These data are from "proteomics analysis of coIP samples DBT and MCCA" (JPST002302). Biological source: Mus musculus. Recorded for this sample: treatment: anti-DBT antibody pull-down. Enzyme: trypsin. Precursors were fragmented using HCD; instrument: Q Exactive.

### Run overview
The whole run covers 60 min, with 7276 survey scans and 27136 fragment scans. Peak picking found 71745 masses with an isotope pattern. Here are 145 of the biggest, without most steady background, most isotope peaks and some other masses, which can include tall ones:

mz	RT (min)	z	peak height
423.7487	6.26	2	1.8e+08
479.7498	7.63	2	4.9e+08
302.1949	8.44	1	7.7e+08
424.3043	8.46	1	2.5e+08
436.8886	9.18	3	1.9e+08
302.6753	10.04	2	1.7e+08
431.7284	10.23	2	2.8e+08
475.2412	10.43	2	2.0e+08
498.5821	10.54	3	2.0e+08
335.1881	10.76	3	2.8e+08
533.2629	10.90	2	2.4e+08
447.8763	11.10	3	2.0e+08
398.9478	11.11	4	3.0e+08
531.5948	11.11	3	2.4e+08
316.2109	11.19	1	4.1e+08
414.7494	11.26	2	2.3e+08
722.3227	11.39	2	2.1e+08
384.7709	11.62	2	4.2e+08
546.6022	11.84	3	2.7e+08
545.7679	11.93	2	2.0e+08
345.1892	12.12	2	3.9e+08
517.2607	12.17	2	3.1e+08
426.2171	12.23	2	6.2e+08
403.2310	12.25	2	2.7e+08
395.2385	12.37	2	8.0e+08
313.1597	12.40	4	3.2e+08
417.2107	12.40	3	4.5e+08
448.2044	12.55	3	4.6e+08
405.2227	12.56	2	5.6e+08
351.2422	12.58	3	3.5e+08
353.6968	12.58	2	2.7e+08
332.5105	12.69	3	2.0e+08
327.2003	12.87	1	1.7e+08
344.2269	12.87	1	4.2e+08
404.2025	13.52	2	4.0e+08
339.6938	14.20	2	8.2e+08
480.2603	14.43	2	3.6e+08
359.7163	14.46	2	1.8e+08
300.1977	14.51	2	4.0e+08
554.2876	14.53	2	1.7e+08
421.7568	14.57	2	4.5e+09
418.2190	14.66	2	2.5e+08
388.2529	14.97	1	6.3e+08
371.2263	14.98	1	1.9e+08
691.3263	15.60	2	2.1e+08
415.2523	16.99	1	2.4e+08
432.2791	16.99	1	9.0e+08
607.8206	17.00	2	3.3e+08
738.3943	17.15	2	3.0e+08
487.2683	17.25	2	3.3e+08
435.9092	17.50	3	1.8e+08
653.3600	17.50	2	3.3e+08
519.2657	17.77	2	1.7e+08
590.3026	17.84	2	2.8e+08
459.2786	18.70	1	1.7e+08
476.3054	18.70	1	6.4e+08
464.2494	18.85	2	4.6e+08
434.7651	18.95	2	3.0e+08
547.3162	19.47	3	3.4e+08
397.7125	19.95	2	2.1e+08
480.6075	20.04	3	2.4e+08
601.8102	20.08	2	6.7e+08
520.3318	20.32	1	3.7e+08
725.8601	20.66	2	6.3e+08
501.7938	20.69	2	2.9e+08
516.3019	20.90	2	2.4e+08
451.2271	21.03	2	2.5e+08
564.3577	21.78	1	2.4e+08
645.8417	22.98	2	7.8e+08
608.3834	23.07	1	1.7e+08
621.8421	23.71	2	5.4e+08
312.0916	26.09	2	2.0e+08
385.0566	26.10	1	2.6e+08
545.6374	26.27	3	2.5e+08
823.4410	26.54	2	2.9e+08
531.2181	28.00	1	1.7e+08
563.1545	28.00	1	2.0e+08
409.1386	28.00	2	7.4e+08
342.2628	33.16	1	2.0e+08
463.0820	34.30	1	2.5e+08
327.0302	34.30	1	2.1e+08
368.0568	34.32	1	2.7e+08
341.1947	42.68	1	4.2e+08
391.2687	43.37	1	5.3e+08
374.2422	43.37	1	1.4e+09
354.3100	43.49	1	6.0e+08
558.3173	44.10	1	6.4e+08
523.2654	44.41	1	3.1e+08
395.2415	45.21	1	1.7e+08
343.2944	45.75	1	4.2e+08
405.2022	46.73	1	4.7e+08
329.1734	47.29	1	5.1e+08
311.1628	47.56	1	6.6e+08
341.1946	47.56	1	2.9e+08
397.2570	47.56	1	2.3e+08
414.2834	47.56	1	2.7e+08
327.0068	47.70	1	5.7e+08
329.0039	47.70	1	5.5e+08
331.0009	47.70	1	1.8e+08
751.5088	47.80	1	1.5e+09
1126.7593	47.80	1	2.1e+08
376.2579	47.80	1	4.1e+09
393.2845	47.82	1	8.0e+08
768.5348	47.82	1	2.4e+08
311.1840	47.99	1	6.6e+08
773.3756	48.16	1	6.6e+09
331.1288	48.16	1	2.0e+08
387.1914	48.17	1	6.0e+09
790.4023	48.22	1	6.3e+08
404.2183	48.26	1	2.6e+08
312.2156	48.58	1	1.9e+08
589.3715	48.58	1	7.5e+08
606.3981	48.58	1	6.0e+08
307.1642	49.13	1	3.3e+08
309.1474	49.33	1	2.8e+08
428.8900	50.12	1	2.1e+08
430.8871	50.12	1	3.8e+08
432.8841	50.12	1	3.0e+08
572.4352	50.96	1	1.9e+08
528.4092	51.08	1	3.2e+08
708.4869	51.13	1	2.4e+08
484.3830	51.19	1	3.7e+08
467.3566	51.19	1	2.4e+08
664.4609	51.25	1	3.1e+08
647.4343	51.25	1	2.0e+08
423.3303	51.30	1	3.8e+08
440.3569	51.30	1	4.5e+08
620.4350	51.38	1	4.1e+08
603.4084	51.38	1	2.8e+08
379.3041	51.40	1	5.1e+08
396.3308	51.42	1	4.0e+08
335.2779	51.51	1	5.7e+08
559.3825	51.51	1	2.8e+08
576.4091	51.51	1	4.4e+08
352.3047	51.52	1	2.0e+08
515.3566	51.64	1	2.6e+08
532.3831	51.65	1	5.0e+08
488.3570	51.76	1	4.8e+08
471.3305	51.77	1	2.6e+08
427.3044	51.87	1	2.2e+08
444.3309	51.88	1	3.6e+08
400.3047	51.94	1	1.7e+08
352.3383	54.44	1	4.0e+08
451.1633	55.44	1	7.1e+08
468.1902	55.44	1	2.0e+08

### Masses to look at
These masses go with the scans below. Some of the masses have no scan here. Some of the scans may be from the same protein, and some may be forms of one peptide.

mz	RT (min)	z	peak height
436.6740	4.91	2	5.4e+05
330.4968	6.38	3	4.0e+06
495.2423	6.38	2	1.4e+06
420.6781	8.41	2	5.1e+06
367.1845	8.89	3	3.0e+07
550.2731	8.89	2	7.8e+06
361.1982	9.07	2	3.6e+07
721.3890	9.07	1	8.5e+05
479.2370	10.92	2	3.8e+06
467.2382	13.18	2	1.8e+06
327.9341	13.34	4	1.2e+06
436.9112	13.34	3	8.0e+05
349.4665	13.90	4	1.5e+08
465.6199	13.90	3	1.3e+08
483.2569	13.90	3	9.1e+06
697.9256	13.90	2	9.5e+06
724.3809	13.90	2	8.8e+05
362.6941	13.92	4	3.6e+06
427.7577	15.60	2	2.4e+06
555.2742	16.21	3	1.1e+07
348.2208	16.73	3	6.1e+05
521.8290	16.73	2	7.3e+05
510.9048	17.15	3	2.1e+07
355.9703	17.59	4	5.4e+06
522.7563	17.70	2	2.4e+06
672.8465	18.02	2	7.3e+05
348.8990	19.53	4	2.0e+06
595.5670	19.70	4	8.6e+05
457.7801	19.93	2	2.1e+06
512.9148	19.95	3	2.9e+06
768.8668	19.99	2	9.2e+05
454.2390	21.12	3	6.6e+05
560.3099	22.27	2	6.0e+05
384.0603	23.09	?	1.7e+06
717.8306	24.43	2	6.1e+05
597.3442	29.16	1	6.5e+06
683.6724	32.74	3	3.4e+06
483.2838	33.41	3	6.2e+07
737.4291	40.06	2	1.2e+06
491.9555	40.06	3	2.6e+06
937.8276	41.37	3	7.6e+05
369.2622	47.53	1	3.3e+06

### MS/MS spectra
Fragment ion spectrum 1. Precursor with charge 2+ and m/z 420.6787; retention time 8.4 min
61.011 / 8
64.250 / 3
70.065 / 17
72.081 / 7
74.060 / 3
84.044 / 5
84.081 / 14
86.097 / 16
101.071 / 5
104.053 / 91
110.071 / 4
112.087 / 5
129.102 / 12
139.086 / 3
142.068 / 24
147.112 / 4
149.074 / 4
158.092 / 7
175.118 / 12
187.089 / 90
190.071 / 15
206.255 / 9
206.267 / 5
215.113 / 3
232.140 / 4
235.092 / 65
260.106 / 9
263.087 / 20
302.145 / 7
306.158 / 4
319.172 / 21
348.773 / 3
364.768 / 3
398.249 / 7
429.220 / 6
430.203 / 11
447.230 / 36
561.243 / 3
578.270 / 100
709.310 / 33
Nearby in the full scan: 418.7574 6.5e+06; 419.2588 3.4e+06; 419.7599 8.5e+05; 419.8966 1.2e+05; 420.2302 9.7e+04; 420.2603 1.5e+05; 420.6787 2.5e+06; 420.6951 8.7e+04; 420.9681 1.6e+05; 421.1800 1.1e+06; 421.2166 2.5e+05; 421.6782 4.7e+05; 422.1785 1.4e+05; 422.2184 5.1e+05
Candidate: MMMQSGR
Estimated confidence: 99%
Protein: ADP/ATP translocase 1 (Slc25a4, P48962) (or a close relative)
Fragment assignments: 84.044 [Imm-Q-NH3], 101.071 [Imm-Q], 104.053 [Imm-M], 112.087 [Imm-R-NH3], 158.092 [y1-NH3], 175.118 [y1], 215.113 [y2-NH3], 232.140 [y2], 235.092 [a2], 260.106 [int(MQ)], 263.087 [b2], 302.145 [y3-NH3], 319.172 [y3], 429.220 [y4-H2O], 430.203 [y4-NH3], 447.230 [y4], 561.243 [y5-NH3], 578.270 [y5], 709.310 [y6]

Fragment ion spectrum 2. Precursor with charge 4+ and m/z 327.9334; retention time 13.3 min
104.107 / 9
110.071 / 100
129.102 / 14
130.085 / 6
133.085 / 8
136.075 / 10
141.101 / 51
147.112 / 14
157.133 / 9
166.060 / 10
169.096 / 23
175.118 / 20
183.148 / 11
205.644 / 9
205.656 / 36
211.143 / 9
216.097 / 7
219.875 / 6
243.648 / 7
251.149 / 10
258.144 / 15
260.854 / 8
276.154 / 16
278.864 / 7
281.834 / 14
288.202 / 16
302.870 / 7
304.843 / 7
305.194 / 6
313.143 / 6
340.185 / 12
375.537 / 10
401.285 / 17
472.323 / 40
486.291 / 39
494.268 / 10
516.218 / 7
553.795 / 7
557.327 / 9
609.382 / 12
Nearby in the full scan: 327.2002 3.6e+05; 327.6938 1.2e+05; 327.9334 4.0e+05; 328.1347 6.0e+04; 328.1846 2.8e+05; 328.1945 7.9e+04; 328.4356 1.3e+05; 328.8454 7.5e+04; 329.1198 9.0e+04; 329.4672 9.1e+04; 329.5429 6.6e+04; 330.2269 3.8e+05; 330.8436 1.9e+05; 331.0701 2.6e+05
Candidate: AIHTNYHALLR
Estimated confidence: 99%
Protein: 4'-phosphopantetheine phosphatase (Pank4, Q80YV4)
Fragment assignments: 110.071 [Imm-H], 136.075 [Imm-Y], 157.133 [a2], 175.118 [y1], 216.097 [int(TN)], 251.149 [int(IH)], 288.202 [y2], 305.194 [y5 2+], 375.537 [y9 3+], 401.285 [y3], 472.323 [y4], 494.268 [y8 2+], 516.218 [int(HTNY)], 553.795 [y9-H2O 2+], 609.382 [y5]

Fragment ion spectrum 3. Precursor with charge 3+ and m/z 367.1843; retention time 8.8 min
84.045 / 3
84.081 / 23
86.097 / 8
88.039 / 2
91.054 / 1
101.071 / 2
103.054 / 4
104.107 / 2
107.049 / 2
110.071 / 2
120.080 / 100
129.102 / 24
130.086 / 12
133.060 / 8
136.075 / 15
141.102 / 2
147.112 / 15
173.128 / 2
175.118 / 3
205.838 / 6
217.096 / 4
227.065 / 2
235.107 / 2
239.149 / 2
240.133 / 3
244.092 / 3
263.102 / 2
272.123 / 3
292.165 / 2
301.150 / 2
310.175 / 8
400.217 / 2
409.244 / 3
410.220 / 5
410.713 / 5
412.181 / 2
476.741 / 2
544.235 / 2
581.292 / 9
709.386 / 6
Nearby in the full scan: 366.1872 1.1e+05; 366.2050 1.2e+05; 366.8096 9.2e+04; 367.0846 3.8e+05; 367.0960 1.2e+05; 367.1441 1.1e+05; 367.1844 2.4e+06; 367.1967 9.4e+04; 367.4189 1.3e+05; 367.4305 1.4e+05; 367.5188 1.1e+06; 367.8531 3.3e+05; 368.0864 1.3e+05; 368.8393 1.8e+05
Candidate: FDQKGDVYK
Estimated confidence: 99%
Protein: Lipoamide acyltransferase component of branched-chain alpha-keto acid dehydrogenase complex, mitochondrial (Dbt, P53395)
Fragment assignments: 84.045 [Imm-Q-NH3], 84.081 [Imm-K-NH3], 88.039 [Imm-D], 101.071 [Imm-Q], 120.080 [Imm-F], 129.102 [y1-H2O], 130.086 [y1-NH3], 136.075 [Imm-Y], 147.112 [y1], 235.107 [a2], 244.092 [int(DQ)], 263.102 [b2], 272.123 [int(GDV)], 292.165 [y2-H2O], 301.150 [int(KGD)], 310.175 [y2], 400.217 [int(KGDV)], 409.244 [y3], 410.220 [y7-H2O 2+], 410.713 [y7-NH3 2+], 476.741 [y8 2+], 581.292 [y5], 709.386 [y6]

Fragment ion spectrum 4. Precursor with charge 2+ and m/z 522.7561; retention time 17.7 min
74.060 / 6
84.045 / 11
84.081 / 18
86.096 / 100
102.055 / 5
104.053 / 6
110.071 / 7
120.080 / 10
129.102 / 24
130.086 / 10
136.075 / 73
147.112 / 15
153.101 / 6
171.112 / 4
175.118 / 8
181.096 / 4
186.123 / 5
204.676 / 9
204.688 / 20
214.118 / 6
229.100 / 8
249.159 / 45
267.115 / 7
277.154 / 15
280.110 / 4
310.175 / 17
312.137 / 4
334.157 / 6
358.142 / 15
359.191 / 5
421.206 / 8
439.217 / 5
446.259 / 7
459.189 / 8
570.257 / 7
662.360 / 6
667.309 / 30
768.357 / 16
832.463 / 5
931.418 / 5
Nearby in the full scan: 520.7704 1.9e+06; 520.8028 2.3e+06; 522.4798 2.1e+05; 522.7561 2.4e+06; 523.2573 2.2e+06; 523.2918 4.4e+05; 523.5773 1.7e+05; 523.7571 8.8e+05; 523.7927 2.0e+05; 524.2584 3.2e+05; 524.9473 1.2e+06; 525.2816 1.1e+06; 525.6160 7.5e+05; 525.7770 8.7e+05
Candidate: IYTPMEYK
Estimated confidence: 99%
Protein: Isocitrate dehydrogenase [NAD] subunit, mitochondrial (Idh3b, Q91VA7)
Fragment assignments: 74.060 [Imm-T], 84.045 [Imm-E-H2O], 84.081 [Imm-K-NH3], 86.096 [Imm-L/I], 102.055 [Imm-E], 104.053 [Imm-M], 129.102 [y1-H2O], 130.086 [y1-NH3], 136.075 [Imm-Y], 147.112 [y1], 229.100 [int(PM)], 249.159 [a2], 277.154 [b2], 310.175 [y2], 334.157 [y5 2+], 358.142 [int(PME)], 421.206 [y3-H2O], 439.217 [y3], 459.189 [int(TPME)], 570.257 [y4], 667.309 [y5], 768.357 [y6], 931.418 [y7]

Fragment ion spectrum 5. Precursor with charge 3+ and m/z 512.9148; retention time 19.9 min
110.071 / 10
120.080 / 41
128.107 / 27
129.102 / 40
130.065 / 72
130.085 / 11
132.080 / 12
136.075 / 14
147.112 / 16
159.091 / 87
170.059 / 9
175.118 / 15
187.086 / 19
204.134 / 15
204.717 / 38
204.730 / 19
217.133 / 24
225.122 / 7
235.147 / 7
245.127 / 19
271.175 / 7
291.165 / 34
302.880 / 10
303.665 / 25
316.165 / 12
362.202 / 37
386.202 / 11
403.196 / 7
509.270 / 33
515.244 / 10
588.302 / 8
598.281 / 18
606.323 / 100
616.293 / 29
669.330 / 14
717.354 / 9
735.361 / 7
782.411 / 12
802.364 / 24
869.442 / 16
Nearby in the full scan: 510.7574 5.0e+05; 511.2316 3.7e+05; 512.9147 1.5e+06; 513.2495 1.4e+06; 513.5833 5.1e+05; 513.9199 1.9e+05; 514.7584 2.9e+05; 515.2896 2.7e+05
Candidate: KAADETWEPFASGK
Estimated confidence: 99%
Protein: Transthyretin (TTR, O46375, Bos taurus), a common contaminant
Fragment assignments: 120.080 [Imm-F], 129.102 [y1-H2O], 130.085 [y1-NH3], 147.112 [y1], 159.091 [Imm-W], 204.134 [y2], 217.133 [int(PF-CO)], 245.127 [int(PF)], 271.175 [b3], 291.165 [y3], 303.665 [y6 2+], 316.165 [int(PFA)], 362.202 [y4], 386.202 [b4], 403.196 [int(PFAS)], 509.270 [y5], 515.244 [b5], 598.281 [b6-H2O], 606.323 [y6], 616.293 [b6], 717.354 [y7-H2O], 735.361 [y7], 802.364 [b7]

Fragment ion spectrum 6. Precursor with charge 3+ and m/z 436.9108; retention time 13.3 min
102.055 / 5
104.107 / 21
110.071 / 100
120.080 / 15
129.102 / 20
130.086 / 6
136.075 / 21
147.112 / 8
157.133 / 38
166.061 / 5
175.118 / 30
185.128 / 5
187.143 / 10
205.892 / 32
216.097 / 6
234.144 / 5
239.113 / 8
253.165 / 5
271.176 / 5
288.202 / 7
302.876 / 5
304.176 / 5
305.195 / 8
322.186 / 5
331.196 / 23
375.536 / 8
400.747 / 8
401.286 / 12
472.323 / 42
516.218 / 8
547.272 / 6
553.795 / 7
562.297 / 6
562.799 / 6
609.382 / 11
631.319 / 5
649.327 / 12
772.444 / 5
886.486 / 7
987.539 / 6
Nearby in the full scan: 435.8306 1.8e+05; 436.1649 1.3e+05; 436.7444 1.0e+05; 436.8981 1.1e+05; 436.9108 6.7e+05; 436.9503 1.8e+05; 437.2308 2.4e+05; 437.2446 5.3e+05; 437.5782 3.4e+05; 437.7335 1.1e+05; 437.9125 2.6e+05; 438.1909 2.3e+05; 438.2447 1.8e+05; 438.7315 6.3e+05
Same neutral mass as scan 2, in a different charge state and at about the same time. Shared peaks include scan 2's y1, y2, y3, y4, y5, y5 2+ and y9 3+.
Candidate: AIHTNYHALLR
Estimated confidence: 99%
Protein: 4'-phosphopantetheine phosphatase (Pank4, Q80YV4)
Fragment assignments: 110.071 [Imm-H], 136.075 [Imm-Y], 157.133 [a2], 175.118 [y1], 185.128 [b2], 216.097 [int(TN)], 239.113 [int(HT)], 271.176 [y2-NH3], 288.202 [y2], 304.176 [b3-H2O], 305.195 [y5 2+], 322.186 [b3], 375.536 [y9 3+], 401.286 [y3], 472.323 [y4], 516.218 [int(HTNY)], 553.795 [y9-H2O 2+], 562.799 [y9 2+], 609.382 [y5], 772.444 [y6], 886.486 [y7], 987.539 [y8]

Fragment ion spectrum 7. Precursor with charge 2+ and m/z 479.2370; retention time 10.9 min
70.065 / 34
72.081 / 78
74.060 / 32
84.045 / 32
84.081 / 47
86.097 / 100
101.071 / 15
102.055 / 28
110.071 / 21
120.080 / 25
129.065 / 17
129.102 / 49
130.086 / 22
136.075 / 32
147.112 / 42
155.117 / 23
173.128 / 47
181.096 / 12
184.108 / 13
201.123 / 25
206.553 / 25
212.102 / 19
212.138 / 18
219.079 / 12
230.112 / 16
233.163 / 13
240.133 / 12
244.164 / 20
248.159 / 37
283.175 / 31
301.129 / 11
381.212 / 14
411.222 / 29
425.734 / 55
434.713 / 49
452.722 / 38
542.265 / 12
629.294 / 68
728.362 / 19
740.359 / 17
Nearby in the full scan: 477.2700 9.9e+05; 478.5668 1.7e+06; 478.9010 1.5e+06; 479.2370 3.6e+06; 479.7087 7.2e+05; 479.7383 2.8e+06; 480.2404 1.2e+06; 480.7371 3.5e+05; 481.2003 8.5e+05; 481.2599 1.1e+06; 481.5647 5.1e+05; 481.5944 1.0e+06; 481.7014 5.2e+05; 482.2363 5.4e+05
Candidate: AGTVSMYTK
Estimated confidence: 99%
Protein: NAD(P) transhydrogenase, mitochondrial (Nnt, Q61941)
Fragment assignments: 72.081 [Imm-V], 74.060 [Imm-T], 84.081 [Imm-K-NH3], 101.071 [a2], 129.065 [b2], 129.102 [y1-H2O], 130.086 [y1-NH3], 136.075 [Imm-Y], 147.112 [y1], 212.102 [b3-H2O], 230.112 [b3], 248.159 [y2], 411.222 [y3], 434.713 [y8-H2O 2+], 542.265 [y4], 629.294 [y5], 728.362 [y6]

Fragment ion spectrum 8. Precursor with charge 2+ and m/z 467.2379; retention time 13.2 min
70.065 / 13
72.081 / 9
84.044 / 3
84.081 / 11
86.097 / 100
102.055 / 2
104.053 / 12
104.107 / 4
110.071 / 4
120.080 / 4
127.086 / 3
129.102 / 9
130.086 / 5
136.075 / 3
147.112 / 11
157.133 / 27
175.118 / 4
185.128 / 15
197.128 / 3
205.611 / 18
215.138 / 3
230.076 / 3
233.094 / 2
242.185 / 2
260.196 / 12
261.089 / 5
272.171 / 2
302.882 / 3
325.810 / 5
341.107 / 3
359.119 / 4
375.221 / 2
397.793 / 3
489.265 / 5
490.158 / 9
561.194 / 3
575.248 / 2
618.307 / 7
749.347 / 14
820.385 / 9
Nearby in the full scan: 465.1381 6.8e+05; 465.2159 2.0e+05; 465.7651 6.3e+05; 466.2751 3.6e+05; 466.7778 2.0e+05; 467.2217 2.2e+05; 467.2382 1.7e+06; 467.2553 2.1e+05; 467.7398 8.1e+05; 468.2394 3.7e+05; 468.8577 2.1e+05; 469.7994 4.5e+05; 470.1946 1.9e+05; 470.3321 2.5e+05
Candidate: LAMENN(deam)IK
Estimated confidence: 98%
Protein: Lipoamide acyltransferase component of branched-chain alpha-keto acid dehydrogenase complex, mitochondrial (Dbt, P53395)
Fragment assignments: 84.044 [Imm-E-H2O], 84.081 [Imm-K-NH3], 86.097 [Imm-L/I], 102.055 [Imm-E], 104.053 [Imm-M], 129.102 [y1-H2O], 130.086 [y1-NH3], 147.112 [y1], 157.133 [a2], 185.128 [b2], 230.076 [int(NN(deam))], 233.094 [int(ME-CO)], 242.185 [y2-H2O], 260.196 [y2], 261.089 [int(ME)], 341.107 [int(ENN(deam)-H2O)], 359.119 [int(ENN(deam))], 375.221 [y3], 489.265 [y4], 490.158 [int(MENN(deam))], 618.307 [y5], 749.347 [y6], 820.385 [y7]

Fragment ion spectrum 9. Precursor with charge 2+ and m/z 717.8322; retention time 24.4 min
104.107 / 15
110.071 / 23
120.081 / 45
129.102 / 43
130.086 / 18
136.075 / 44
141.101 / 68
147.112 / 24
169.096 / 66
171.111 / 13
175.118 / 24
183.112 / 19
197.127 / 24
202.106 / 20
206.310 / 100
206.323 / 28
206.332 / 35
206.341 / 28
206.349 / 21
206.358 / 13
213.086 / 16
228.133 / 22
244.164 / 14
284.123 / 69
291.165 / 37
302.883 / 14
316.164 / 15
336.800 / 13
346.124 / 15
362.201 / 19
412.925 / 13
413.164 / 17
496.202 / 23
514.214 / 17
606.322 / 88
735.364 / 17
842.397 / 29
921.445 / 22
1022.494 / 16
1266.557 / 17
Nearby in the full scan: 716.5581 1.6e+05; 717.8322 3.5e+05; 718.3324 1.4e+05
Compared with scan 5, this peptide measures about 102.07 Da lighter. Recurring here: that scan's y1, y3, y4, y6 and y7. Moved by the same mass: that scan's b3 to 169.096 (b2 here), b4 to 284.123 (b3 here), b5 to 413.164 (b4 here), b6 to 514.214 (b5 here).
Candidate: (+26)-AADETWEPFASGK
Estimated confidence: 85%
Protein: Transthyretin (TTR, O46375, Bos taurus), a common contaminant
Fragment assignments: 120.081 [Imm-F], 129.102 [y1-H2O], 130.086 [y1-NH3], 141.101 [a2], 147.112 [y1], 169.096 [b2], 284.123 [b3], 291.165 [y3], 316.164 [int(PFA)], 346.124 [int(DET)], 362.201 [y4], 413.164 [b4], 496.202 [b5-H2O], 514.214 [b5], 606.322 [y6], 735.364 [y7], 921.445 [y8], 1022.494 [y9], 1266.557 [y11]

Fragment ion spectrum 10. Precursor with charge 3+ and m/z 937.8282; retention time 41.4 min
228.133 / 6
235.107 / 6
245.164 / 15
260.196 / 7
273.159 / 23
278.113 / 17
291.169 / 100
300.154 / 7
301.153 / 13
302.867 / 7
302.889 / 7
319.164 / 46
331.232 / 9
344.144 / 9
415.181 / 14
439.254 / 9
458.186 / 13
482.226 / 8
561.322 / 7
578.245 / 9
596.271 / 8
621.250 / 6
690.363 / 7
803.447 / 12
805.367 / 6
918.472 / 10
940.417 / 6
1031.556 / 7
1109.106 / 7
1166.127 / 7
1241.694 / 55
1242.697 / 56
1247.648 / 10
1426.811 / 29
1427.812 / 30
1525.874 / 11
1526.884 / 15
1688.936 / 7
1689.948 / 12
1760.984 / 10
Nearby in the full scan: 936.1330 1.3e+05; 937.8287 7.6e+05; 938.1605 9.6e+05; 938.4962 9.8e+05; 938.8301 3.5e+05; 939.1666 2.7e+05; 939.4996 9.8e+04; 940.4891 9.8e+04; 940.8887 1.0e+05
Candidate: (ac)-LYYNLDDIAYVGKPLIDIETEALK
Estimated confidence: 85%
Protein: Lipoamide acyltransferase component of branched-chain alpha-keto acid dehydrogenase complex, mitochondrial (Dbt, P53395)
Fragment assignments: 228.133 [int(NL)], 235.107 [int(AY)], 260.196 [y2], 278.113 [int(YN)], 291.169 [a2], 300.154 [int(DIA)], 301.153 [b2-H2O], 319.164 [b2], 331.232 [y3], 344.144 [int(LDD)], 415.181 [int(DDIA)], 439.254 [int(PLID)], 458.186 [int(NLDD)], 482.226 [b3], 561.322 [y5], 596.271 [b4], 690.363 [y6], 803.447 [y7], 918.472 [y8], 1031.556 [y9], 1241.694 [y11], 1242.697 [y11 iso1], 1426.811 [y13], 1427.812 [y13 iso1], 1525.874 [y14], 1526.884 [y14 iso1], 1688.936 [y15], 1689.948 [y15 iso1]

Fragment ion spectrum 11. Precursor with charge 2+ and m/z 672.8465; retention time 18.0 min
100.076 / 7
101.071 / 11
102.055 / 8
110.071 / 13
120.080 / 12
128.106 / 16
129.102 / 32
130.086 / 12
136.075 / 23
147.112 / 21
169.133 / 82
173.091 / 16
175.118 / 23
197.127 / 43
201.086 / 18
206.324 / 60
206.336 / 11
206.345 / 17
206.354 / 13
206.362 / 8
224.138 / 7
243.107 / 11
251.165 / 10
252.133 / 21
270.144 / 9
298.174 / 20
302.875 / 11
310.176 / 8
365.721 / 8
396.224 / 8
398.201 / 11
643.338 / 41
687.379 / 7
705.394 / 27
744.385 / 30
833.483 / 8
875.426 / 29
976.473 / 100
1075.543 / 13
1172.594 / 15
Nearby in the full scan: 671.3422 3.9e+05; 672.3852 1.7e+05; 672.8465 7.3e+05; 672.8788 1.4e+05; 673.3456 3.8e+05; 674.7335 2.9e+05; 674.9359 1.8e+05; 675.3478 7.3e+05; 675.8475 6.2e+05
Candidate: ATPVTMTPEIER
Estimated confidence: 99%
Protein: Nebulette (Nebl, B7ZCI2)
Fragment assignments: 102.055 [Imm-E], 173.091 [b2], 175.118 [y1], 252.133 [b3-H2O], 270.144 [b3], 298.174 [int(TPV)], 643.338 [y5], 744.385 [y6], 875.426 [y7], 976.473 [y8], 1075.543 [y9], 1172.594 [y10]

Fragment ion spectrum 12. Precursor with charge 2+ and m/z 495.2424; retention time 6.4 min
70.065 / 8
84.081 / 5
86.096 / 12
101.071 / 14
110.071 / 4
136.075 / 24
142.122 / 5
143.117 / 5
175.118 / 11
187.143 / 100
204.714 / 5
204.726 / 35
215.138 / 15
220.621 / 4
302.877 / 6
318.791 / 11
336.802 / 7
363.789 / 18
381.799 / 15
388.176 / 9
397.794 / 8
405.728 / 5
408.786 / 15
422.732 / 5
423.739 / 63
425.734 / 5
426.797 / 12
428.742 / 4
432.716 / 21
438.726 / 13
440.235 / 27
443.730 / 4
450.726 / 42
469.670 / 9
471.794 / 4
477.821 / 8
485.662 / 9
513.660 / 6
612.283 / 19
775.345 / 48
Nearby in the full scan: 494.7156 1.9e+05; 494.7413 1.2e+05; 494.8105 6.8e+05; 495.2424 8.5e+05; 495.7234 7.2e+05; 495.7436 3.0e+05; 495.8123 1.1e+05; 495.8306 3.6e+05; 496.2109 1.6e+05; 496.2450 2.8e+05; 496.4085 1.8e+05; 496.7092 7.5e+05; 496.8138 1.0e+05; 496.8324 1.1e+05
Candidate: TIYGDHQR
Estimated confidence: 98%
Protein: Acetyl-coenzyme A synthetase 2-like, mitochondrial (Acss1, Q99NB1)
Fragment assignments: 86.096 [Imm-L/I], 101.071 [Imm-Q], 110.071 [Imm-H], 136.075 [Imm-Y], 175.118 [y1], 187.143 [a2], 215.138 [b2], 388.176 [y6 2+], 440.235 [y3], 612.283 [y5], 775.345 [y6]

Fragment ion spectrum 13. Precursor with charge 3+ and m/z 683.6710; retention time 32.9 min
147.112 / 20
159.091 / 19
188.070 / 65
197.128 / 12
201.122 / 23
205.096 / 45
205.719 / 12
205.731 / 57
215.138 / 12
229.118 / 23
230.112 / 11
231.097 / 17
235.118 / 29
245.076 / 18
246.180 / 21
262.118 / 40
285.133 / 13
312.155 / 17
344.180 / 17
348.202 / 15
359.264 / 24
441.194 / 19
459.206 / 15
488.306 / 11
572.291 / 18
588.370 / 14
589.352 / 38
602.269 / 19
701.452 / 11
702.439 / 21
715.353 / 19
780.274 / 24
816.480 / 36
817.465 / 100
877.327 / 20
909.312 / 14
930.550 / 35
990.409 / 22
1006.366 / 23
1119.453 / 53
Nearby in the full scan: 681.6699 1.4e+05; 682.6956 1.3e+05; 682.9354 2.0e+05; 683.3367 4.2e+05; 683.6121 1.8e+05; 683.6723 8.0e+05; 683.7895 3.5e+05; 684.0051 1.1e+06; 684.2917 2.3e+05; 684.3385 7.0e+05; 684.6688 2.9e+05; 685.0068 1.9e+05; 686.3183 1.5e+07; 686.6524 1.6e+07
Candidate: IPHFGYC(cam)DEIDLTQ(deam)LVK
Estimated confidence: 99%
Protein: Lipoamide acyltransferase component of branched-chain alpha-keto acid dehydrogenase complex, mitochondrial (Dbt, P53395)
Fragment assignments: 147.112 [y1], 246.180 [y2], 344.180 [int(LTQ(deam))], 348.202 [b3], 359.264 [y3], 459.206 [int(DLTQ(deam))], 488.306 [y4], 589.352 [y5], 602.269 [int(PHFGY)], 702.439 [y6], 715.353 [b6], 817.465 [y7], 930.550 [y8], 990.409 [b8], 1119.453 [b9]

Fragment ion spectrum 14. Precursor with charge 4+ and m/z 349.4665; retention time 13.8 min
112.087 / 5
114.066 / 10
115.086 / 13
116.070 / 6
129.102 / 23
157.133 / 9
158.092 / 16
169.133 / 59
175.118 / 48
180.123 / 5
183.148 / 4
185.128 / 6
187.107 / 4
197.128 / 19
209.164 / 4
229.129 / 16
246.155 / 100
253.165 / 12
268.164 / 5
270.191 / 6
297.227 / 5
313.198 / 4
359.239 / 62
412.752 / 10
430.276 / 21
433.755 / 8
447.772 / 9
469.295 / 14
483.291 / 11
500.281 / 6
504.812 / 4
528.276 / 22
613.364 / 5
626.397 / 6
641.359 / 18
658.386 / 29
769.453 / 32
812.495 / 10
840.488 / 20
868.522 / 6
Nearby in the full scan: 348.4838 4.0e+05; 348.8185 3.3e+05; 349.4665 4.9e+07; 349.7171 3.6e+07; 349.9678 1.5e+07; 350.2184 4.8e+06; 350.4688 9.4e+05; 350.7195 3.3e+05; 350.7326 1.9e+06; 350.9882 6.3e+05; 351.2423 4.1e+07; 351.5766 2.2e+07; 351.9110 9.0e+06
Candidate: LREELKPVALAR
Estimated confidence: 99%
Protein: Lipoamide acyltransferase component of branched-chain alpha-keto acid dehydrogenase complex, mitochondrial (Dbt, P53395)
Fragment assignments: 112.087 [Imm-R-NH3], 157.133 [int(AL-CO)], 158.092 [y1-NH3], 169.133 [int(PV-CO)], 175.118 [y1], 180.123 [y3 2+], 185.128 [int(AL)], 197.128 [int(PV)], 229.129 [y2-NH3], 246.155 [y2], 253.165 [b2-NH3], 268.164 [int(PVA)], 270.191 [b2], 359.239 [y3], 430.276 [y4], 433.755 [b7 2+], 483.291 [b8 2+], 500.281 [a4], 528.276 [b4], 613.364 [a5], 626.397 [y6], 641.359 [b5], 769.453 [b6]

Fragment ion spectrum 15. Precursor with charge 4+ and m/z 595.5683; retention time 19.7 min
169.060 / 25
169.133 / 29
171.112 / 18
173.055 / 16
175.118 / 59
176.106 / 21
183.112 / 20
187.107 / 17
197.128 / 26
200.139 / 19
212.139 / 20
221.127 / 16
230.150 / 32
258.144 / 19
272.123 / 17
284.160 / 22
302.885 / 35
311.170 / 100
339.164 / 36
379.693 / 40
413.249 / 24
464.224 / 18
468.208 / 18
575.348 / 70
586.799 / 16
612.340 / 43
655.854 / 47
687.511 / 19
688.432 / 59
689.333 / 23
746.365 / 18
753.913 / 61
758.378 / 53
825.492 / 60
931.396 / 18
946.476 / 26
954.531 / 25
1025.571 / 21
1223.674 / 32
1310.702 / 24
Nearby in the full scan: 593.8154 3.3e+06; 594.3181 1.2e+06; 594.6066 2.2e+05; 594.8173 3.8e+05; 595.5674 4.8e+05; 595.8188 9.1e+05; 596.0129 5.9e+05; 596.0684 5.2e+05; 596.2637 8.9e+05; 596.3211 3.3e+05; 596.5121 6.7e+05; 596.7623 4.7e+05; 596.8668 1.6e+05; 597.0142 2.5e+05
Candidate: EGGLEASTKPVSPTAEHLSLTVR
Estimated confidence: 90%
Protein: PGC-1 and ERR-induced regulator in muscle protein 1 (Perm1, Q149B8)
Fragment assignments: 169.060 [b2-H2O], 169.133 [int(PV-CO)], 171.112 [int(GL)], 175.118 [y1], 187.107 [int(VS)], 197.128 [int(PV)], 212.139 [int(TK-H2O)], 230.150 [int(TK)], 284.160 [int(PVS)], 339.164 [b4-H2O], 413.249 [y7 2+], 468.208 [b5-H2O], 575.348 [y5], 612.340 [y11 2+], 655.854 [y12 2+], 688.432 [y6], 753.913 [y14 2+], 825.492 [y7], 946.476 [b19 2+], 954.531 [y8], 1025.571 [y9], 1223.674 [y11], 1310.702 [y12]

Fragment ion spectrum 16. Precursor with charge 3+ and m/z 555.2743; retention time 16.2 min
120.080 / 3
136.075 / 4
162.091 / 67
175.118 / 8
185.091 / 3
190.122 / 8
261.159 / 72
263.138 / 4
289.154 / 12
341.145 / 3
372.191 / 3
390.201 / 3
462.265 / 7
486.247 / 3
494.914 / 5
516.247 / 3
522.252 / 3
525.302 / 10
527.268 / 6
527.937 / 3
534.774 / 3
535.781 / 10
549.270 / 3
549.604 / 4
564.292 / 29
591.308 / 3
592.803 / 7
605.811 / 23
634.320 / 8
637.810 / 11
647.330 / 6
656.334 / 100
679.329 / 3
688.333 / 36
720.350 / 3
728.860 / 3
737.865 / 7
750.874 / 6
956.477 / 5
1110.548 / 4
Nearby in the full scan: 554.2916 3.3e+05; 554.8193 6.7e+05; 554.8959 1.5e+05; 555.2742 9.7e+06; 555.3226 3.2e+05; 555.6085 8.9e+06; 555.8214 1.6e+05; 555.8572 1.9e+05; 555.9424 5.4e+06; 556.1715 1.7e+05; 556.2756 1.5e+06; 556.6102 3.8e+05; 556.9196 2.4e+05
Candidate: (+26)-VYTM(ox)GPPREELSSR
Estimated confidence: 80%
Fragment assignments: 136.075 [Imm-Y], 175.118 [y1], 261.159 [a2], 289.154 [b2], 372.191 [b3-H2O], 390.201 [b3], 462.265 [y4], 527.268 [y9-NH3 2+], 535.781 [y9 2+], 549.270 [parent-H2O 3+], 549.604 [parent-H2O 3+ iso1], 564.292 [y10 2+], 591.308 [y5], 605.811 [y11-CH4SO 2+], 637.810 [y11 2+], 656.334 [y12-CH4SO 2+], 679.329 [y12-H2O 2+], 688.333 [y12 2+], 720.350 [y6], 956.477 [y8-NH3], 1110.548 [y10-NH3]

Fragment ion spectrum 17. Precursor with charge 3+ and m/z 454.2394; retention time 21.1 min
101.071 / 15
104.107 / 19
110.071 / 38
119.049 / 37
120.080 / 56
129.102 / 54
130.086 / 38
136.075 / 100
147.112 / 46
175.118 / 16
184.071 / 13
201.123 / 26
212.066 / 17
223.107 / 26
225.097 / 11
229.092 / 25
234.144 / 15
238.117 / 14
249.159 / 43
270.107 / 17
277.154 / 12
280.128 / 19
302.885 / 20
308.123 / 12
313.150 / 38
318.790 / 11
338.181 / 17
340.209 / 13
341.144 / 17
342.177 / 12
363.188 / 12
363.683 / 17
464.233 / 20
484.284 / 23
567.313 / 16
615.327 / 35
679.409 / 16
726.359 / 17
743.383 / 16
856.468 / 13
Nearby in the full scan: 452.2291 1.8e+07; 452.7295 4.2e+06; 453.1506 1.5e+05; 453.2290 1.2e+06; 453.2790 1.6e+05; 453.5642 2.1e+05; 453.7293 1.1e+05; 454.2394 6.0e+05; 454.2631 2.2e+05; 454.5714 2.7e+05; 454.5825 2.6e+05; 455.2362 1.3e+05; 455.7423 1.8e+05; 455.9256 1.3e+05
Candidate: NNLYLQMSHLK
Estimated confidence: 99%
Protein: Igh protein (Igh-VJ558, Q99KA4)
Fragment assignments: 101.071 [Imm-Q], 110.071 [Imm-H], 129.102 [y1-H2O], 130.086 [y1-NH3], 136.075 [Imm-Y], 147.112 [y1], 212.066 [b2-NH3], 225.097 [int(SH)], 229.092 [b2], 249.159 [int(LY-CO)], 277.154 [int(LY)], 338.181 [int(SHL)], 342.177 [b3], 363.188 [y6-H2O 2+], 363.683 [y6-NH3 2+], 484.284 [y4], 615.327 [y5], 726.359 [y6-NH3], 743.383 [y6], 856.468 [y7]

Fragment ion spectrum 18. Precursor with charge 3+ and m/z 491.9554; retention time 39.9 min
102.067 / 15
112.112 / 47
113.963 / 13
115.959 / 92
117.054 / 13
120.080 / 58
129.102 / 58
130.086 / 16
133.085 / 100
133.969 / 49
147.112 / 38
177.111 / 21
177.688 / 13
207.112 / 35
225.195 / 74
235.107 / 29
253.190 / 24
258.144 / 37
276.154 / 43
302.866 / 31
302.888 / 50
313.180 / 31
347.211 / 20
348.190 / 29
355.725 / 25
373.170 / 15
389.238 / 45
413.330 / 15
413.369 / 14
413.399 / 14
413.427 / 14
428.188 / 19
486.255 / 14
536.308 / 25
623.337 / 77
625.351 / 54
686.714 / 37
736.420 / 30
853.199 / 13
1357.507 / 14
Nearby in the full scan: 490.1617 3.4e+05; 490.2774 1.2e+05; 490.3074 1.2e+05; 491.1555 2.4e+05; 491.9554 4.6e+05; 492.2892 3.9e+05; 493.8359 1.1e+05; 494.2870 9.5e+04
Candidate: (+26)-ILKEDILSFLEK
Estimated confidence: 85%
Protein: Lipoamide acyltransferase component of branched-chain alpha-keto acid dehydrogenase complex, mitochondrial (Dbt, P53395)
Fragment assignments: 112.112 [a1], 120.080 [Imm-F], 129.102 [y1-H2O], 130.086 [y1-NH3], 147.112 [y1], 207.112 [int(SF-CO)], 225.195 [a2], 235.107 [int(SF)], 253.190 [b2], 258.144 [y2-H2O], 276.154 [y2], 313.180 [b5 2+], 348.190 [int(LSF)], 373.170 [int(KED)], 389.238 [y3], 486.255 [int(LKED)], 536.308 [y4], 623.337 [y5], 625.351 [b5], 736.420 [y6]

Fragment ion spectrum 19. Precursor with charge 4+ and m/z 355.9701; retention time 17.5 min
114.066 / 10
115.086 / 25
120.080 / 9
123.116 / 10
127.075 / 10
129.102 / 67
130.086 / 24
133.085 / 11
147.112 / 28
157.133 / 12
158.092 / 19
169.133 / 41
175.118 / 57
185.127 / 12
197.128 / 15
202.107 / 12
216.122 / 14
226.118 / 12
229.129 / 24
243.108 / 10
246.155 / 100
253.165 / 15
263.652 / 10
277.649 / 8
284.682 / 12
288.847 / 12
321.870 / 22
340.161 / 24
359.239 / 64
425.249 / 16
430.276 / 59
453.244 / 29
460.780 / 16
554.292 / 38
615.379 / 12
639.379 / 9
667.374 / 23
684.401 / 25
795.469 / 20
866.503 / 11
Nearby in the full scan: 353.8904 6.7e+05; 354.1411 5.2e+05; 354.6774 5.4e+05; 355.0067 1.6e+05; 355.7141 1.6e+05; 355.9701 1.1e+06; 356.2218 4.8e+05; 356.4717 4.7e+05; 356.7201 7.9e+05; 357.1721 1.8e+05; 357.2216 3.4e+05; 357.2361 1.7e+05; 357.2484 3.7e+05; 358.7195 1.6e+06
Against scan 14, the neutral mass is about 26.01 Da heavier. Shared peaks include that scan's y1, y2, y3 and y4. Moved by the same mass: that scan's b4 to 554.292, b5 to 667.374, b6 to 795.469.
Candidate: (+26)-LREELKPVALAR
Estimated confidence: 80%
Protein: Lipoamide acyltransferase component of branched-chain alpha-keto acid dehydrogenase complex, mitochondrial (Dbt, P53395), if the peptide is right
Fragment assignments: 157.133 [int(AL-CO)], 158.092 [y1-NH3], 169.133 [int(PV-CO)], 175.118 [y1], 185.127 [int(AL)], 197.128 [int(PV)], 229.129 [y2-NH3], 246.155 [y2], 277.649 [b4 2+], 359.239 [y3], 425.249 [b3], 430.276 [y4], 554.292 [b4], 639.379 [a5], 667.374 [b5], 795.469 [b6]

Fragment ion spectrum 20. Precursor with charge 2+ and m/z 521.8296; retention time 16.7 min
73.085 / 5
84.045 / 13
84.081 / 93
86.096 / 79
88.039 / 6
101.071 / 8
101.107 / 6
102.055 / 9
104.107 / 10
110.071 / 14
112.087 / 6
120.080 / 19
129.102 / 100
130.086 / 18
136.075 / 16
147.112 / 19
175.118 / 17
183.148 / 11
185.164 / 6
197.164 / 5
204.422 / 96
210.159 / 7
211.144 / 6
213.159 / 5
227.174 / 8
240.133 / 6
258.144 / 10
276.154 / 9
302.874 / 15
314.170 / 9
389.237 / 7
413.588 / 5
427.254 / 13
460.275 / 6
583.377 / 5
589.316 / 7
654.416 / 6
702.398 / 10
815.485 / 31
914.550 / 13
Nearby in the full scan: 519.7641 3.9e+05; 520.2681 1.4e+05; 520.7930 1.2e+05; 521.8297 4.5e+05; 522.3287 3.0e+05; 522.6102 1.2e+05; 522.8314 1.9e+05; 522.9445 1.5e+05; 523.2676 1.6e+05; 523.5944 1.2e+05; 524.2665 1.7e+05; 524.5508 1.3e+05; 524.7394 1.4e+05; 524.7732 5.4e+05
Candidate: KVLLEAIEK
Estimated confidence: 99%
Protein: Pre-mRNA-processing factor 39 (Prpf39, Q8K2Z2)
Fragment assignments: 84.045 [Imm-E-H2O], 84.081 [Imm-K-NH3], 86.096 [Imm-L/I], 101.107 [a1], 102.055 [Imm-E], 129.102 [y1-H2O], 130.086 [y1-NH3], 147.112 [y1], 210.159 [b2-H2O], 211.144 [b2-NH3], 258.144 [y2-H2O], 276.154 [y2], 314.170 [int(LEA)], 389.237 [y3], 427.254 [int(LLEA)], 460.275 [y4], 583.377 [b5], 589.316 [y5], 654.416 [b6], 702.398 [y6], 815.485 [y7], 914.550 [y8]

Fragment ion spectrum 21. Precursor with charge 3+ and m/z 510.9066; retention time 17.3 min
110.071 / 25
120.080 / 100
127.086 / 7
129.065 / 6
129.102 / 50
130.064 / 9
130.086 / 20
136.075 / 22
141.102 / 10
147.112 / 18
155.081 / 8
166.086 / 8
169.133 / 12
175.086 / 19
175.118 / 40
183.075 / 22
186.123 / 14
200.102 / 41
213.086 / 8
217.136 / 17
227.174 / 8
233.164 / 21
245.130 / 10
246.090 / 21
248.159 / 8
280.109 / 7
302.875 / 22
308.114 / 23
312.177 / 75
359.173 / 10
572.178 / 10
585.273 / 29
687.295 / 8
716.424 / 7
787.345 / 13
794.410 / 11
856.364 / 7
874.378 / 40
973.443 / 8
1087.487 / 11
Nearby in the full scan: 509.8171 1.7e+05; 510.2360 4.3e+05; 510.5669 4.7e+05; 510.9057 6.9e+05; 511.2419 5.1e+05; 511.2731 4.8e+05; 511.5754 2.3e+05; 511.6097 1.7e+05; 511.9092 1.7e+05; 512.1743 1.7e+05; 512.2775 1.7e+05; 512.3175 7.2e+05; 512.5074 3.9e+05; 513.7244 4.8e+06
Candidate: AQIMNVSW(ox)SADHR
Estimated confidence: 90%
Protein: Lipoamide acyltransferase component of branched-chain alpha-keto acid dehydrogenase complex, mitochondrial (Dbt, P53395)
Fragment assignments: 110.071 [Imm-H], 175.118 [y1], 183.075 [b2-NH3], 200.102 [b2], 312.177 [y2], 359.173 [int(IMN)], 585.273 [y5], 787.345 [y6], 856.364 [y7-H2O], 874.378 [y7], 973.443 [y8], 1087.487 [y9]

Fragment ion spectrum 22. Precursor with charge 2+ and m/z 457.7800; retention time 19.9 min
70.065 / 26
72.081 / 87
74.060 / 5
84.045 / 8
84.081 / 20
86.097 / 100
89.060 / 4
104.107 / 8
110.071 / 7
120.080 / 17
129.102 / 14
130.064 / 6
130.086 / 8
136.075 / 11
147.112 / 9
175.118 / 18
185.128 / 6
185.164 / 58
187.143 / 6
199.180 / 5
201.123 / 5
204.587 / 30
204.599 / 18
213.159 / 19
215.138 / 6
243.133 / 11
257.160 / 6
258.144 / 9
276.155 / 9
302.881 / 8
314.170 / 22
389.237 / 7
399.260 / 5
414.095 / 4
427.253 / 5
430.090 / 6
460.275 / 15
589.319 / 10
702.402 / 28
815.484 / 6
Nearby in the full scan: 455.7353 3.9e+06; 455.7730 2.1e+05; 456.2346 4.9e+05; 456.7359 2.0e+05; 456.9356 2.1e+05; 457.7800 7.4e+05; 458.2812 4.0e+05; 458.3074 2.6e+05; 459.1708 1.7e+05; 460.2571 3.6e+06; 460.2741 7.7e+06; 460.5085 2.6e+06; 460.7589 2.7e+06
Relative to scan 20, this peptide measures about 128.10 Da lighter. Recurring here: scan 20's y1, y2, y3, y4, y5, y6 and y7.
Candidate: VLLEAIEK
Estimated confidence: 99%
Protein: Pre-mRNA-processing factor 39 (Prpf39, Q8K2Z2)
Fragment assignments: 72.081 [Imm-V], 84.045 [Imm-E-H2O], 84.081 [Imm-K-NH3], 86.097 [Imm-L/I], 129.102 [y1-H2O], 130.086 [y1-NH3], 147.112 [y1], 185.128 [int(AI)], 185.164 [a2], 213.159 [b2], 215.138 [int(LE-CO)], 243.133 [int(LE)], 258.144 [y2-H2O], 276.155 [y2], 314.170 [int(LEA)], 389.237 [y3], 427.253 [int(LLEA)], 460.275 [y4], 589.319 [y5], 702.402 [y6], 815.484 [y7]

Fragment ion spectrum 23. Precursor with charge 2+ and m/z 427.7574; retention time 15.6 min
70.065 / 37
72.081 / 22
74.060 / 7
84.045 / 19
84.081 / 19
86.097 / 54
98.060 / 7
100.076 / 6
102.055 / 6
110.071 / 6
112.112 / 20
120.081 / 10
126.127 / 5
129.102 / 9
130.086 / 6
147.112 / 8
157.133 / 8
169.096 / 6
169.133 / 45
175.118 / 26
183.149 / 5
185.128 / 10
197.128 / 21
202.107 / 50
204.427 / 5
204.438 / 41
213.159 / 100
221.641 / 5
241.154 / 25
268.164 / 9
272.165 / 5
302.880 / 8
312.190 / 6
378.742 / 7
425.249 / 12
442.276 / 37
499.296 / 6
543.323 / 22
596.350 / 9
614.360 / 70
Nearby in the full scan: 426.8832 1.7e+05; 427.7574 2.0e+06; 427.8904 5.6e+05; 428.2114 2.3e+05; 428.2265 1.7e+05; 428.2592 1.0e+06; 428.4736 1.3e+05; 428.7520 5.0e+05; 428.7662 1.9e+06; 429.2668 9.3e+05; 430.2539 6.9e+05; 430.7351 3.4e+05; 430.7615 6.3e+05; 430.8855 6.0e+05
Candidate: (+26)-TLATPAVR
Estimated confidence: 70%
Protein: Lipoamide acyltransferase component of branched-chain alpha-keto acid dehydrogenase complex, mitochondrial (Dbt, P53395), if the peptide is right
Fragment assignments: 70.065 [Imm-P], 72.081 [Imm-V], 74.060 [Imm-T], 86.097 [Imm-L/I], 100.076 [a1], 157.133 [int(LA-CO)], 169.096 [int(PA)], 175.118 [y1], 185.128 [int(LA)], 213.159 [a2], 221.641 [y4 2+], 241.154 [b2], 268.164 [int(PAV)], 272.165 [y5 2+], 312.190 [b3], 425.249 [y4-NH3], 442.276 [y4], 543.323 [y5], 596.350 [y6-H2O], 614.360 [y6]

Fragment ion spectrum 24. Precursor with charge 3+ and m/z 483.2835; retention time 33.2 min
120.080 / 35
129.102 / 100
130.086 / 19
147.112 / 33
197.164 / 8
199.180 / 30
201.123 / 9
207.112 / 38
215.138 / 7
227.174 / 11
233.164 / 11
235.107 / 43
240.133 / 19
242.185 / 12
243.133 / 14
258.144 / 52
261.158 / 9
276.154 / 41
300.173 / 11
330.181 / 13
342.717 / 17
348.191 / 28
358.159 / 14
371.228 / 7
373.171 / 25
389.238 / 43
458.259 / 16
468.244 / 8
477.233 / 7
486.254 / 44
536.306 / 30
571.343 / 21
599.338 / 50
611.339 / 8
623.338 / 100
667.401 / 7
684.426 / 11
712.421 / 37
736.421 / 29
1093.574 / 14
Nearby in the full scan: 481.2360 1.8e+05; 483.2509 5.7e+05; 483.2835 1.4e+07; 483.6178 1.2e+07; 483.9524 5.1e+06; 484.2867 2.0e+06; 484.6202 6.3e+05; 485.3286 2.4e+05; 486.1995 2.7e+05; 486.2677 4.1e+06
Against scan 18, the neutral mass is about 26.02 Da lighter. Recurring here: that scan's y1, y2, y3, y4, y5 and y6. Moved by the same mass, divided by the ion's charge: scan 18's b2 to 227.174, b5 to 599.338, b5 2+ to 300.173.
Candidate: ILKEDILSFLEK
Estimated confidence: 99%
Protein: Lipoamide acyltransferase component of branched-chain alpha-keto acid dehydrogenase complex, mitochondrial (Dbt, P53395)
Fragment assignments: 120.080 [Imm-F], 129.102 [y1-H2O], 130.086 [y1-NH3], 147.112 [y1], 199.180 [a2], 201.123 [int(LS)], 207.112 [int(SF-CO)], 215.138 [int(LE-CO)], 227.174 [b2], 233.164 [int(FL-CO)], 235.107 [int(SF)], 242.185 [int(LK)], 243.133 [int(LE)], 258.144 [y2-H2O], 261.158 [int(FL)], 276.154 [y2], 300.173 [b5 2+], 330.181 [int(LSF-H2O)], 348.191 [int(LSF)], 358.159 [int(EDI)], 371.228 [y3-H2O], 373.171 [int(KED)], 389.238 [y3], 477.233 [int(SFLE)], 486.254 [int(LKED)], 536.306 [y4], 571.343 [a5], 599.338 [b5], 611.339 [y10 2+], 623.338 [y5], 684.426 [a6], 712.421 [b6], 736.421 [y6], 1093.574 [y9]

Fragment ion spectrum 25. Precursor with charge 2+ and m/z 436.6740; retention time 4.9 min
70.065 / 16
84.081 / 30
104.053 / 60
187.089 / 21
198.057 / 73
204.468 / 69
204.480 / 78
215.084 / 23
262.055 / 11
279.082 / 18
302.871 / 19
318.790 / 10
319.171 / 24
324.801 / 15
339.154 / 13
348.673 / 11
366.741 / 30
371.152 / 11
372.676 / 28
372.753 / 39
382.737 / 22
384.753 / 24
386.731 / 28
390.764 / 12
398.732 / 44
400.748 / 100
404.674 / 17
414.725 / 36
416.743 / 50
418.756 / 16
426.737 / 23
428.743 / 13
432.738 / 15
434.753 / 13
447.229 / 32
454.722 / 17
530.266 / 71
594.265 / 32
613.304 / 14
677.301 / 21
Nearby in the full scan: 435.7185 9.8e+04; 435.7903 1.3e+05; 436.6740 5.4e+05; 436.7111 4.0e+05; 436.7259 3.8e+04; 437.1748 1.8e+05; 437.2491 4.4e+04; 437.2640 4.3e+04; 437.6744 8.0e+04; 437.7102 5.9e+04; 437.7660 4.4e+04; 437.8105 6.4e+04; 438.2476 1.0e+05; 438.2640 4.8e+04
Candidate: MM(ox)M(ox)QSGR
Estimated confidence: 85%
Protein: ADP/ATP translocase 1 (Slc25a4, P48962) (or a close relative)
Fragment assignments: 104.053 [Imm-M], 215.084 [b2-CH4SO], 279.082 [b2], 319.171 [y3], 339.154 [y6-CH4SO 2+], 371.152 [y6 2+], 404.674 [parent-CH4SO 2+], 447.229 [y4], 530.266 [y5-CH4SO], 594.265 [y5], 677.301 [y6-CH4SO]

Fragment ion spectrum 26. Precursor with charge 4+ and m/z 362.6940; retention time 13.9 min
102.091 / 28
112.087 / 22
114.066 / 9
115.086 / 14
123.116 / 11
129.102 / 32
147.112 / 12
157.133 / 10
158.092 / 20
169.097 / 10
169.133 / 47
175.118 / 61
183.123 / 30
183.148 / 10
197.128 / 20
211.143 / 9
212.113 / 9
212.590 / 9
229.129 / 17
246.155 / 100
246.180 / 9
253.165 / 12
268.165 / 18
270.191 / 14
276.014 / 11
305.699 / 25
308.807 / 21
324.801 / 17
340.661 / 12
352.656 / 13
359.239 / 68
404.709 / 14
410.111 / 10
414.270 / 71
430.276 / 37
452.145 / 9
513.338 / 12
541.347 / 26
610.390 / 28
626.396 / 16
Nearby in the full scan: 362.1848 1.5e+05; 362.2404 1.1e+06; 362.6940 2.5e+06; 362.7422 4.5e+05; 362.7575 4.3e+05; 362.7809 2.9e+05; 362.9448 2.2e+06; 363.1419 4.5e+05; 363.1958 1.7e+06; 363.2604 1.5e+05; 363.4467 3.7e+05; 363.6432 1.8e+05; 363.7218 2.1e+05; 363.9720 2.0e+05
Relative to scan 14, this peptide measures about 52.91 Da heavier. The peaks in common include that scan's b2, y1, y2, y3, y4 and y6.
Candidate: LREELKPVALAR + an iron(III) ion in place of three protons (+52.911 Da) (site open)
Estimated confidence: 90%
Protein: Lipoamide acyltransferase component of branched-chain alpha-keto acid dehydrogenase complex, mitochondrial (Dbt, P53395)
Fragment assignments: 112.087 [Imm-R-NH3], 158.092 [y1-NH3], 175.118 [y1], 229.129 [y2-NH3], 246.155 [y2], 253.165 [b2-NH3], 268.165 [int(PVA)], 270.191 [b2], 359.239 [y3], 430.276 [y4], 452.145 [b3], 626.396 [y6]

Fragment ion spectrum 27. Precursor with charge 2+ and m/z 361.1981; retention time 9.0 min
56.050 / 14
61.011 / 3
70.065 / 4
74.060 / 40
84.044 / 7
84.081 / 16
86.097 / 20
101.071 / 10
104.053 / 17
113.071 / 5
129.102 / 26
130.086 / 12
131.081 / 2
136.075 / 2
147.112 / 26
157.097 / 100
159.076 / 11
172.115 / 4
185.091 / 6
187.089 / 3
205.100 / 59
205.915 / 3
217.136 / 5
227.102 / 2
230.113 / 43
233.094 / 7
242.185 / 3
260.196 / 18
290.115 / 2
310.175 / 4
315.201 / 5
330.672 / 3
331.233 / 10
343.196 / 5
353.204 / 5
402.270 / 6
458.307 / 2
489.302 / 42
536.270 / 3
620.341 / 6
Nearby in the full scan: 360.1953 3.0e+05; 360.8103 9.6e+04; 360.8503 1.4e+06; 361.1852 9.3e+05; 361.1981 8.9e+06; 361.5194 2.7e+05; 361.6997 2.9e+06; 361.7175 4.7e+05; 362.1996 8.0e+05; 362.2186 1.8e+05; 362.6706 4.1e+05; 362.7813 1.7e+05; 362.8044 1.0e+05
Candidate: TMSAALK
Estimated confidence: 99%
Protein: Lipoamide acyltransferase component of branched-chain alpha-keto acid dehydrogenase complex, mitochondrial (Dbt, P53395)
Fragment assignments: 74.060 [a1], 84.081 [Imm-K-NH3], 86.097 [Imm-L/I], 104.053 [Imm-M], 129.102 [y1-H2O], 130.086 [y1-NH3], 131.081 [int(SA-CO)], 147.112 [y1], 159.076 [int(SA)], 205.100 [a2], 230.113 [int(SAA)], 233.094 [b2], 242.185 [y2-H2O], 260.196 [y2], 290.115 [int(MSA)], 331.233 [y3], 343.196 [int(SAAL)], 402.270 [y4], 489.302 [y5], 620.341 [y6]

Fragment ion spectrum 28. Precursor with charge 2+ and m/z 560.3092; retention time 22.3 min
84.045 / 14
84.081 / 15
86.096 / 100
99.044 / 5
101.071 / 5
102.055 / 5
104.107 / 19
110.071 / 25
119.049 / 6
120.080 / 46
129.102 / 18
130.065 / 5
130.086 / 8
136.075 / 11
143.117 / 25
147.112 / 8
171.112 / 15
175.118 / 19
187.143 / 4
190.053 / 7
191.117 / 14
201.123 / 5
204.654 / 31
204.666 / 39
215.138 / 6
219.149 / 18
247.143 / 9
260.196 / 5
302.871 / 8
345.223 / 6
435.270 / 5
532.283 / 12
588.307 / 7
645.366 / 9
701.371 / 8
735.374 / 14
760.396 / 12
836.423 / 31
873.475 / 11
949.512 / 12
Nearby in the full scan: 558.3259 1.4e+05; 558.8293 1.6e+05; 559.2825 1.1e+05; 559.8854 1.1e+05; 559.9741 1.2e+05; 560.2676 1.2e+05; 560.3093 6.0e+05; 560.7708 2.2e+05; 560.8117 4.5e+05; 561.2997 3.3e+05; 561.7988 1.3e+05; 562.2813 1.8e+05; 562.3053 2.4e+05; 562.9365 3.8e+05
Candidate: AVITFNQ(deam)GLR
Estimated confidence: 55%
Alternatives: AVITFN(deam)QGLR (40%)
The fragments leave the site open.
Protein: Acetyl-coenzyme A synthetase 2-like, mitochondrial (Acss1, Q99NB1)
Fragment assignments under the best match: 86.096 [Imm-L/I], 120.080 [Imm-F], 143.117 [a2], 171.112 [b2], 175.118 [y1], 187.143 [int(IT-CO)], 215.138 [int(IT)], 345.223 [y3], 588.307 [y5], 735.374 [y6], 836.423 [y7], 949.512 [y8]

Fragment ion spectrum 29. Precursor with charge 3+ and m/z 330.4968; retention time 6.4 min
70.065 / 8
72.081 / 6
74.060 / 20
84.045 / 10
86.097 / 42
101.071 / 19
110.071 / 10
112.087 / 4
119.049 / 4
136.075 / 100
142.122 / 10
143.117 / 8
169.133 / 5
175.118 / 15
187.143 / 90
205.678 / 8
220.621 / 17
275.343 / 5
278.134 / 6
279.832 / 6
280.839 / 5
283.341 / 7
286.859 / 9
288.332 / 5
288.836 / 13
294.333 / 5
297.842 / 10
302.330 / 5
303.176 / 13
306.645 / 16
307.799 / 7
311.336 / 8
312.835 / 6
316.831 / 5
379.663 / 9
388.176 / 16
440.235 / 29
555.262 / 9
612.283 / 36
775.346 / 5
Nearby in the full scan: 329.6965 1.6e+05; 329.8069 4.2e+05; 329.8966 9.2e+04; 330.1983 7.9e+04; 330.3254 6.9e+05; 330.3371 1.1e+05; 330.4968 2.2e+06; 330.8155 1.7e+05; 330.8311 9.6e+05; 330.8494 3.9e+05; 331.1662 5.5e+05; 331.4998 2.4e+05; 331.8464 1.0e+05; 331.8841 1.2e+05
Same neutral mass as scan 12, at another charge and at about the same time. Shared peaks include that scan's y1, y3, y5, y6 and y6 2+.
Candidate: TIYGDHQR
Estimated confidence: 99%
Protein: Acetyl-coenzyme A synthetase 2-like, mitochondrial (Acss1, Q99NB1)
Fragment assignments: 74.060 [a1], 84.045 [Imm-Q-NH3], 86.097 [Imm-L/I], 101.071 [Imm-Q], 110.071 [Imm-H], 112.087 [Imm-R-NH3], 136.075 [Imm-Y], 175.118 [y1], 187.143 [a2], 220.621 [y3 2+], 278.134 [y4 2+], 303.176 [y2], 306.645 [y5 2+], 379.663 [y6-NH3 2+], 388.176 [y6 2+], 440.235 [y3], 555.262 [y4], 612.283 [y5], 775.346 [y6]

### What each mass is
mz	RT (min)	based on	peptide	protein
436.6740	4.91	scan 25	MM(ox)M(ox)QSGR	Slc25a4 (or a close relative)
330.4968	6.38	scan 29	TIYGDHQR	Acss1
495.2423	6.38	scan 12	TIYGDHQR	Acss1
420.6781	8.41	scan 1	MMMQSGR	Slc25a4 (or a close relative)
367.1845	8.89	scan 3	FDQKGDVYK	Dbt
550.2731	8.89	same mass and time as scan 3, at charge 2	FDQKGDVYK	Dbt
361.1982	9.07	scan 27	TMSAALK	Dbt
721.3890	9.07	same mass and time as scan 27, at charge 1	TMSAALK	Dbt
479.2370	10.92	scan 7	AGTVSMYTK	Nnt
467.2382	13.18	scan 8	LAMENN(deam)IK	Dbt
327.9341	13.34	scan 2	AIHTNYHALLR	Pank4
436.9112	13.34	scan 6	AIHTNYHALLR	Pank4
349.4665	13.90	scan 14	LREELKPVALAR	Dbt
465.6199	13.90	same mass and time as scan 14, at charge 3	LREELKPVALAR	Dbt
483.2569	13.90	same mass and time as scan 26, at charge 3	LREELKPVALAR, carrying an iron(III) ion in place of three protons (+52.911 Da) at an undetermined site	Dbt
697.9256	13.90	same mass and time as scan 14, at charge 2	LREELKPVALAR	Dbt
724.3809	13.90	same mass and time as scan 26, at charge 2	LREELKPVALAR with an iron(III) ion in place of three protons (+52.911 Da); the site is not settled	Dbt
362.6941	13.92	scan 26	LREELKPVALAR and an iron(III) ion in place of three protons (+52.911 Da), position not fixed by the fragments	Dbt
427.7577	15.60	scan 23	(+26)-TLATPAVR (uncertain)	Dbt, if the peptide is right
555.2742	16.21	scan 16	(+26)-VYTM(ox)GPPREELSSR (uncertain)	-
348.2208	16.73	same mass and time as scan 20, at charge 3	KVLLEAIEK	Prpf39
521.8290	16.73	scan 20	KVLLEAIEK	Prpf39
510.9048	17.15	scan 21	AQIMNVSW(ox)SADHR	Dbt
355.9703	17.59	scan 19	(+26)-LREELKPVALAR (uncertain)	Dbt, if the peptide is right
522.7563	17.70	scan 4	IYTPMEYK	Idh3b
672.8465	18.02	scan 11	ATPVTMTPEIER	Nebl
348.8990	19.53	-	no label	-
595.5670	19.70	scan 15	EGGLEASTKPVSPTAEHLSLTVR	Perm1
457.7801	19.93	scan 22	VLLEAIEK	Prpf39
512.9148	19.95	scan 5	KAADETWEPFASGK	TTR of Bos taurus, a contaminant
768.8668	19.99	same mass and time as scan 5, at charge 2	KAADETWEPFASGK	TTR of Bos taurus, a contaminant
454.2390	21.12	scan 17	NNLYLQMSHLK	Igh-VJ558
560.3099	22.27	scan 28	AVITFNQ(deam)GLR (site uncertain)	Acss1
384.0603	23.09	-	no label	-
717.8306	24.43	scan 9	(+26)-AADETWEPFASGK	TTR of Bos taurus, a contaminant
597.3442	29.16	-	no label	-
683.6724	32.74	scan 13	IPHFGYC(cam)DEIDLTQ(deam)LVK	Dbt
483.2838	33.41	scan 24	ILKEDILSFLEK	Dbt
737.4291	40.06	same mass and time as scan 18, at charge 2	(+26)-ILKEDILSFLEK	Dbt
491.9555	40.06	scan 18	(+26)-ILKEDILSFLEK	Dbt
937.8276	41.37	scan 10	(ac)-LYYNLDDIAYVGKPLIDIETEALK	Dbt
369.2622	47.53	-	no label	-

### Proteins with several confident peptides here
- Scans 3, 8, 10, 13, 14, 18, 21, 24, 26 and 27: 8 peptides of Lipoamide acyltransferase component of branched-chain alpha-keto acid dehydrogenase complex, mitochondrial (Dbt, P53395). These scans cover residues 121-144, 180-187, 200-211, 266-301 and 432-453 of its 482 residues. Scans 19 and 23 may belong here too.
- Scans 5 and 9: 2 peptides of Transthyretin (TTR, O46375, Bos taurus), a common contaminant. These scans cover residues 55-68 of its 147 residues.
- Scans 12, 28 and 29: 2 peptides of Acetyl-coenzyme A synthetase 2-like, mitochondrial (Acss1, Q99NB1). These scans cover residues 208-217 and 502-509 of its 682 residues.
- Scans 20 and 22: 2 peptides of Pre-mRNA-processing factor 39 (Prpf39, Q8K2Z2). These scans cover residues 512-520 of its 665 residues.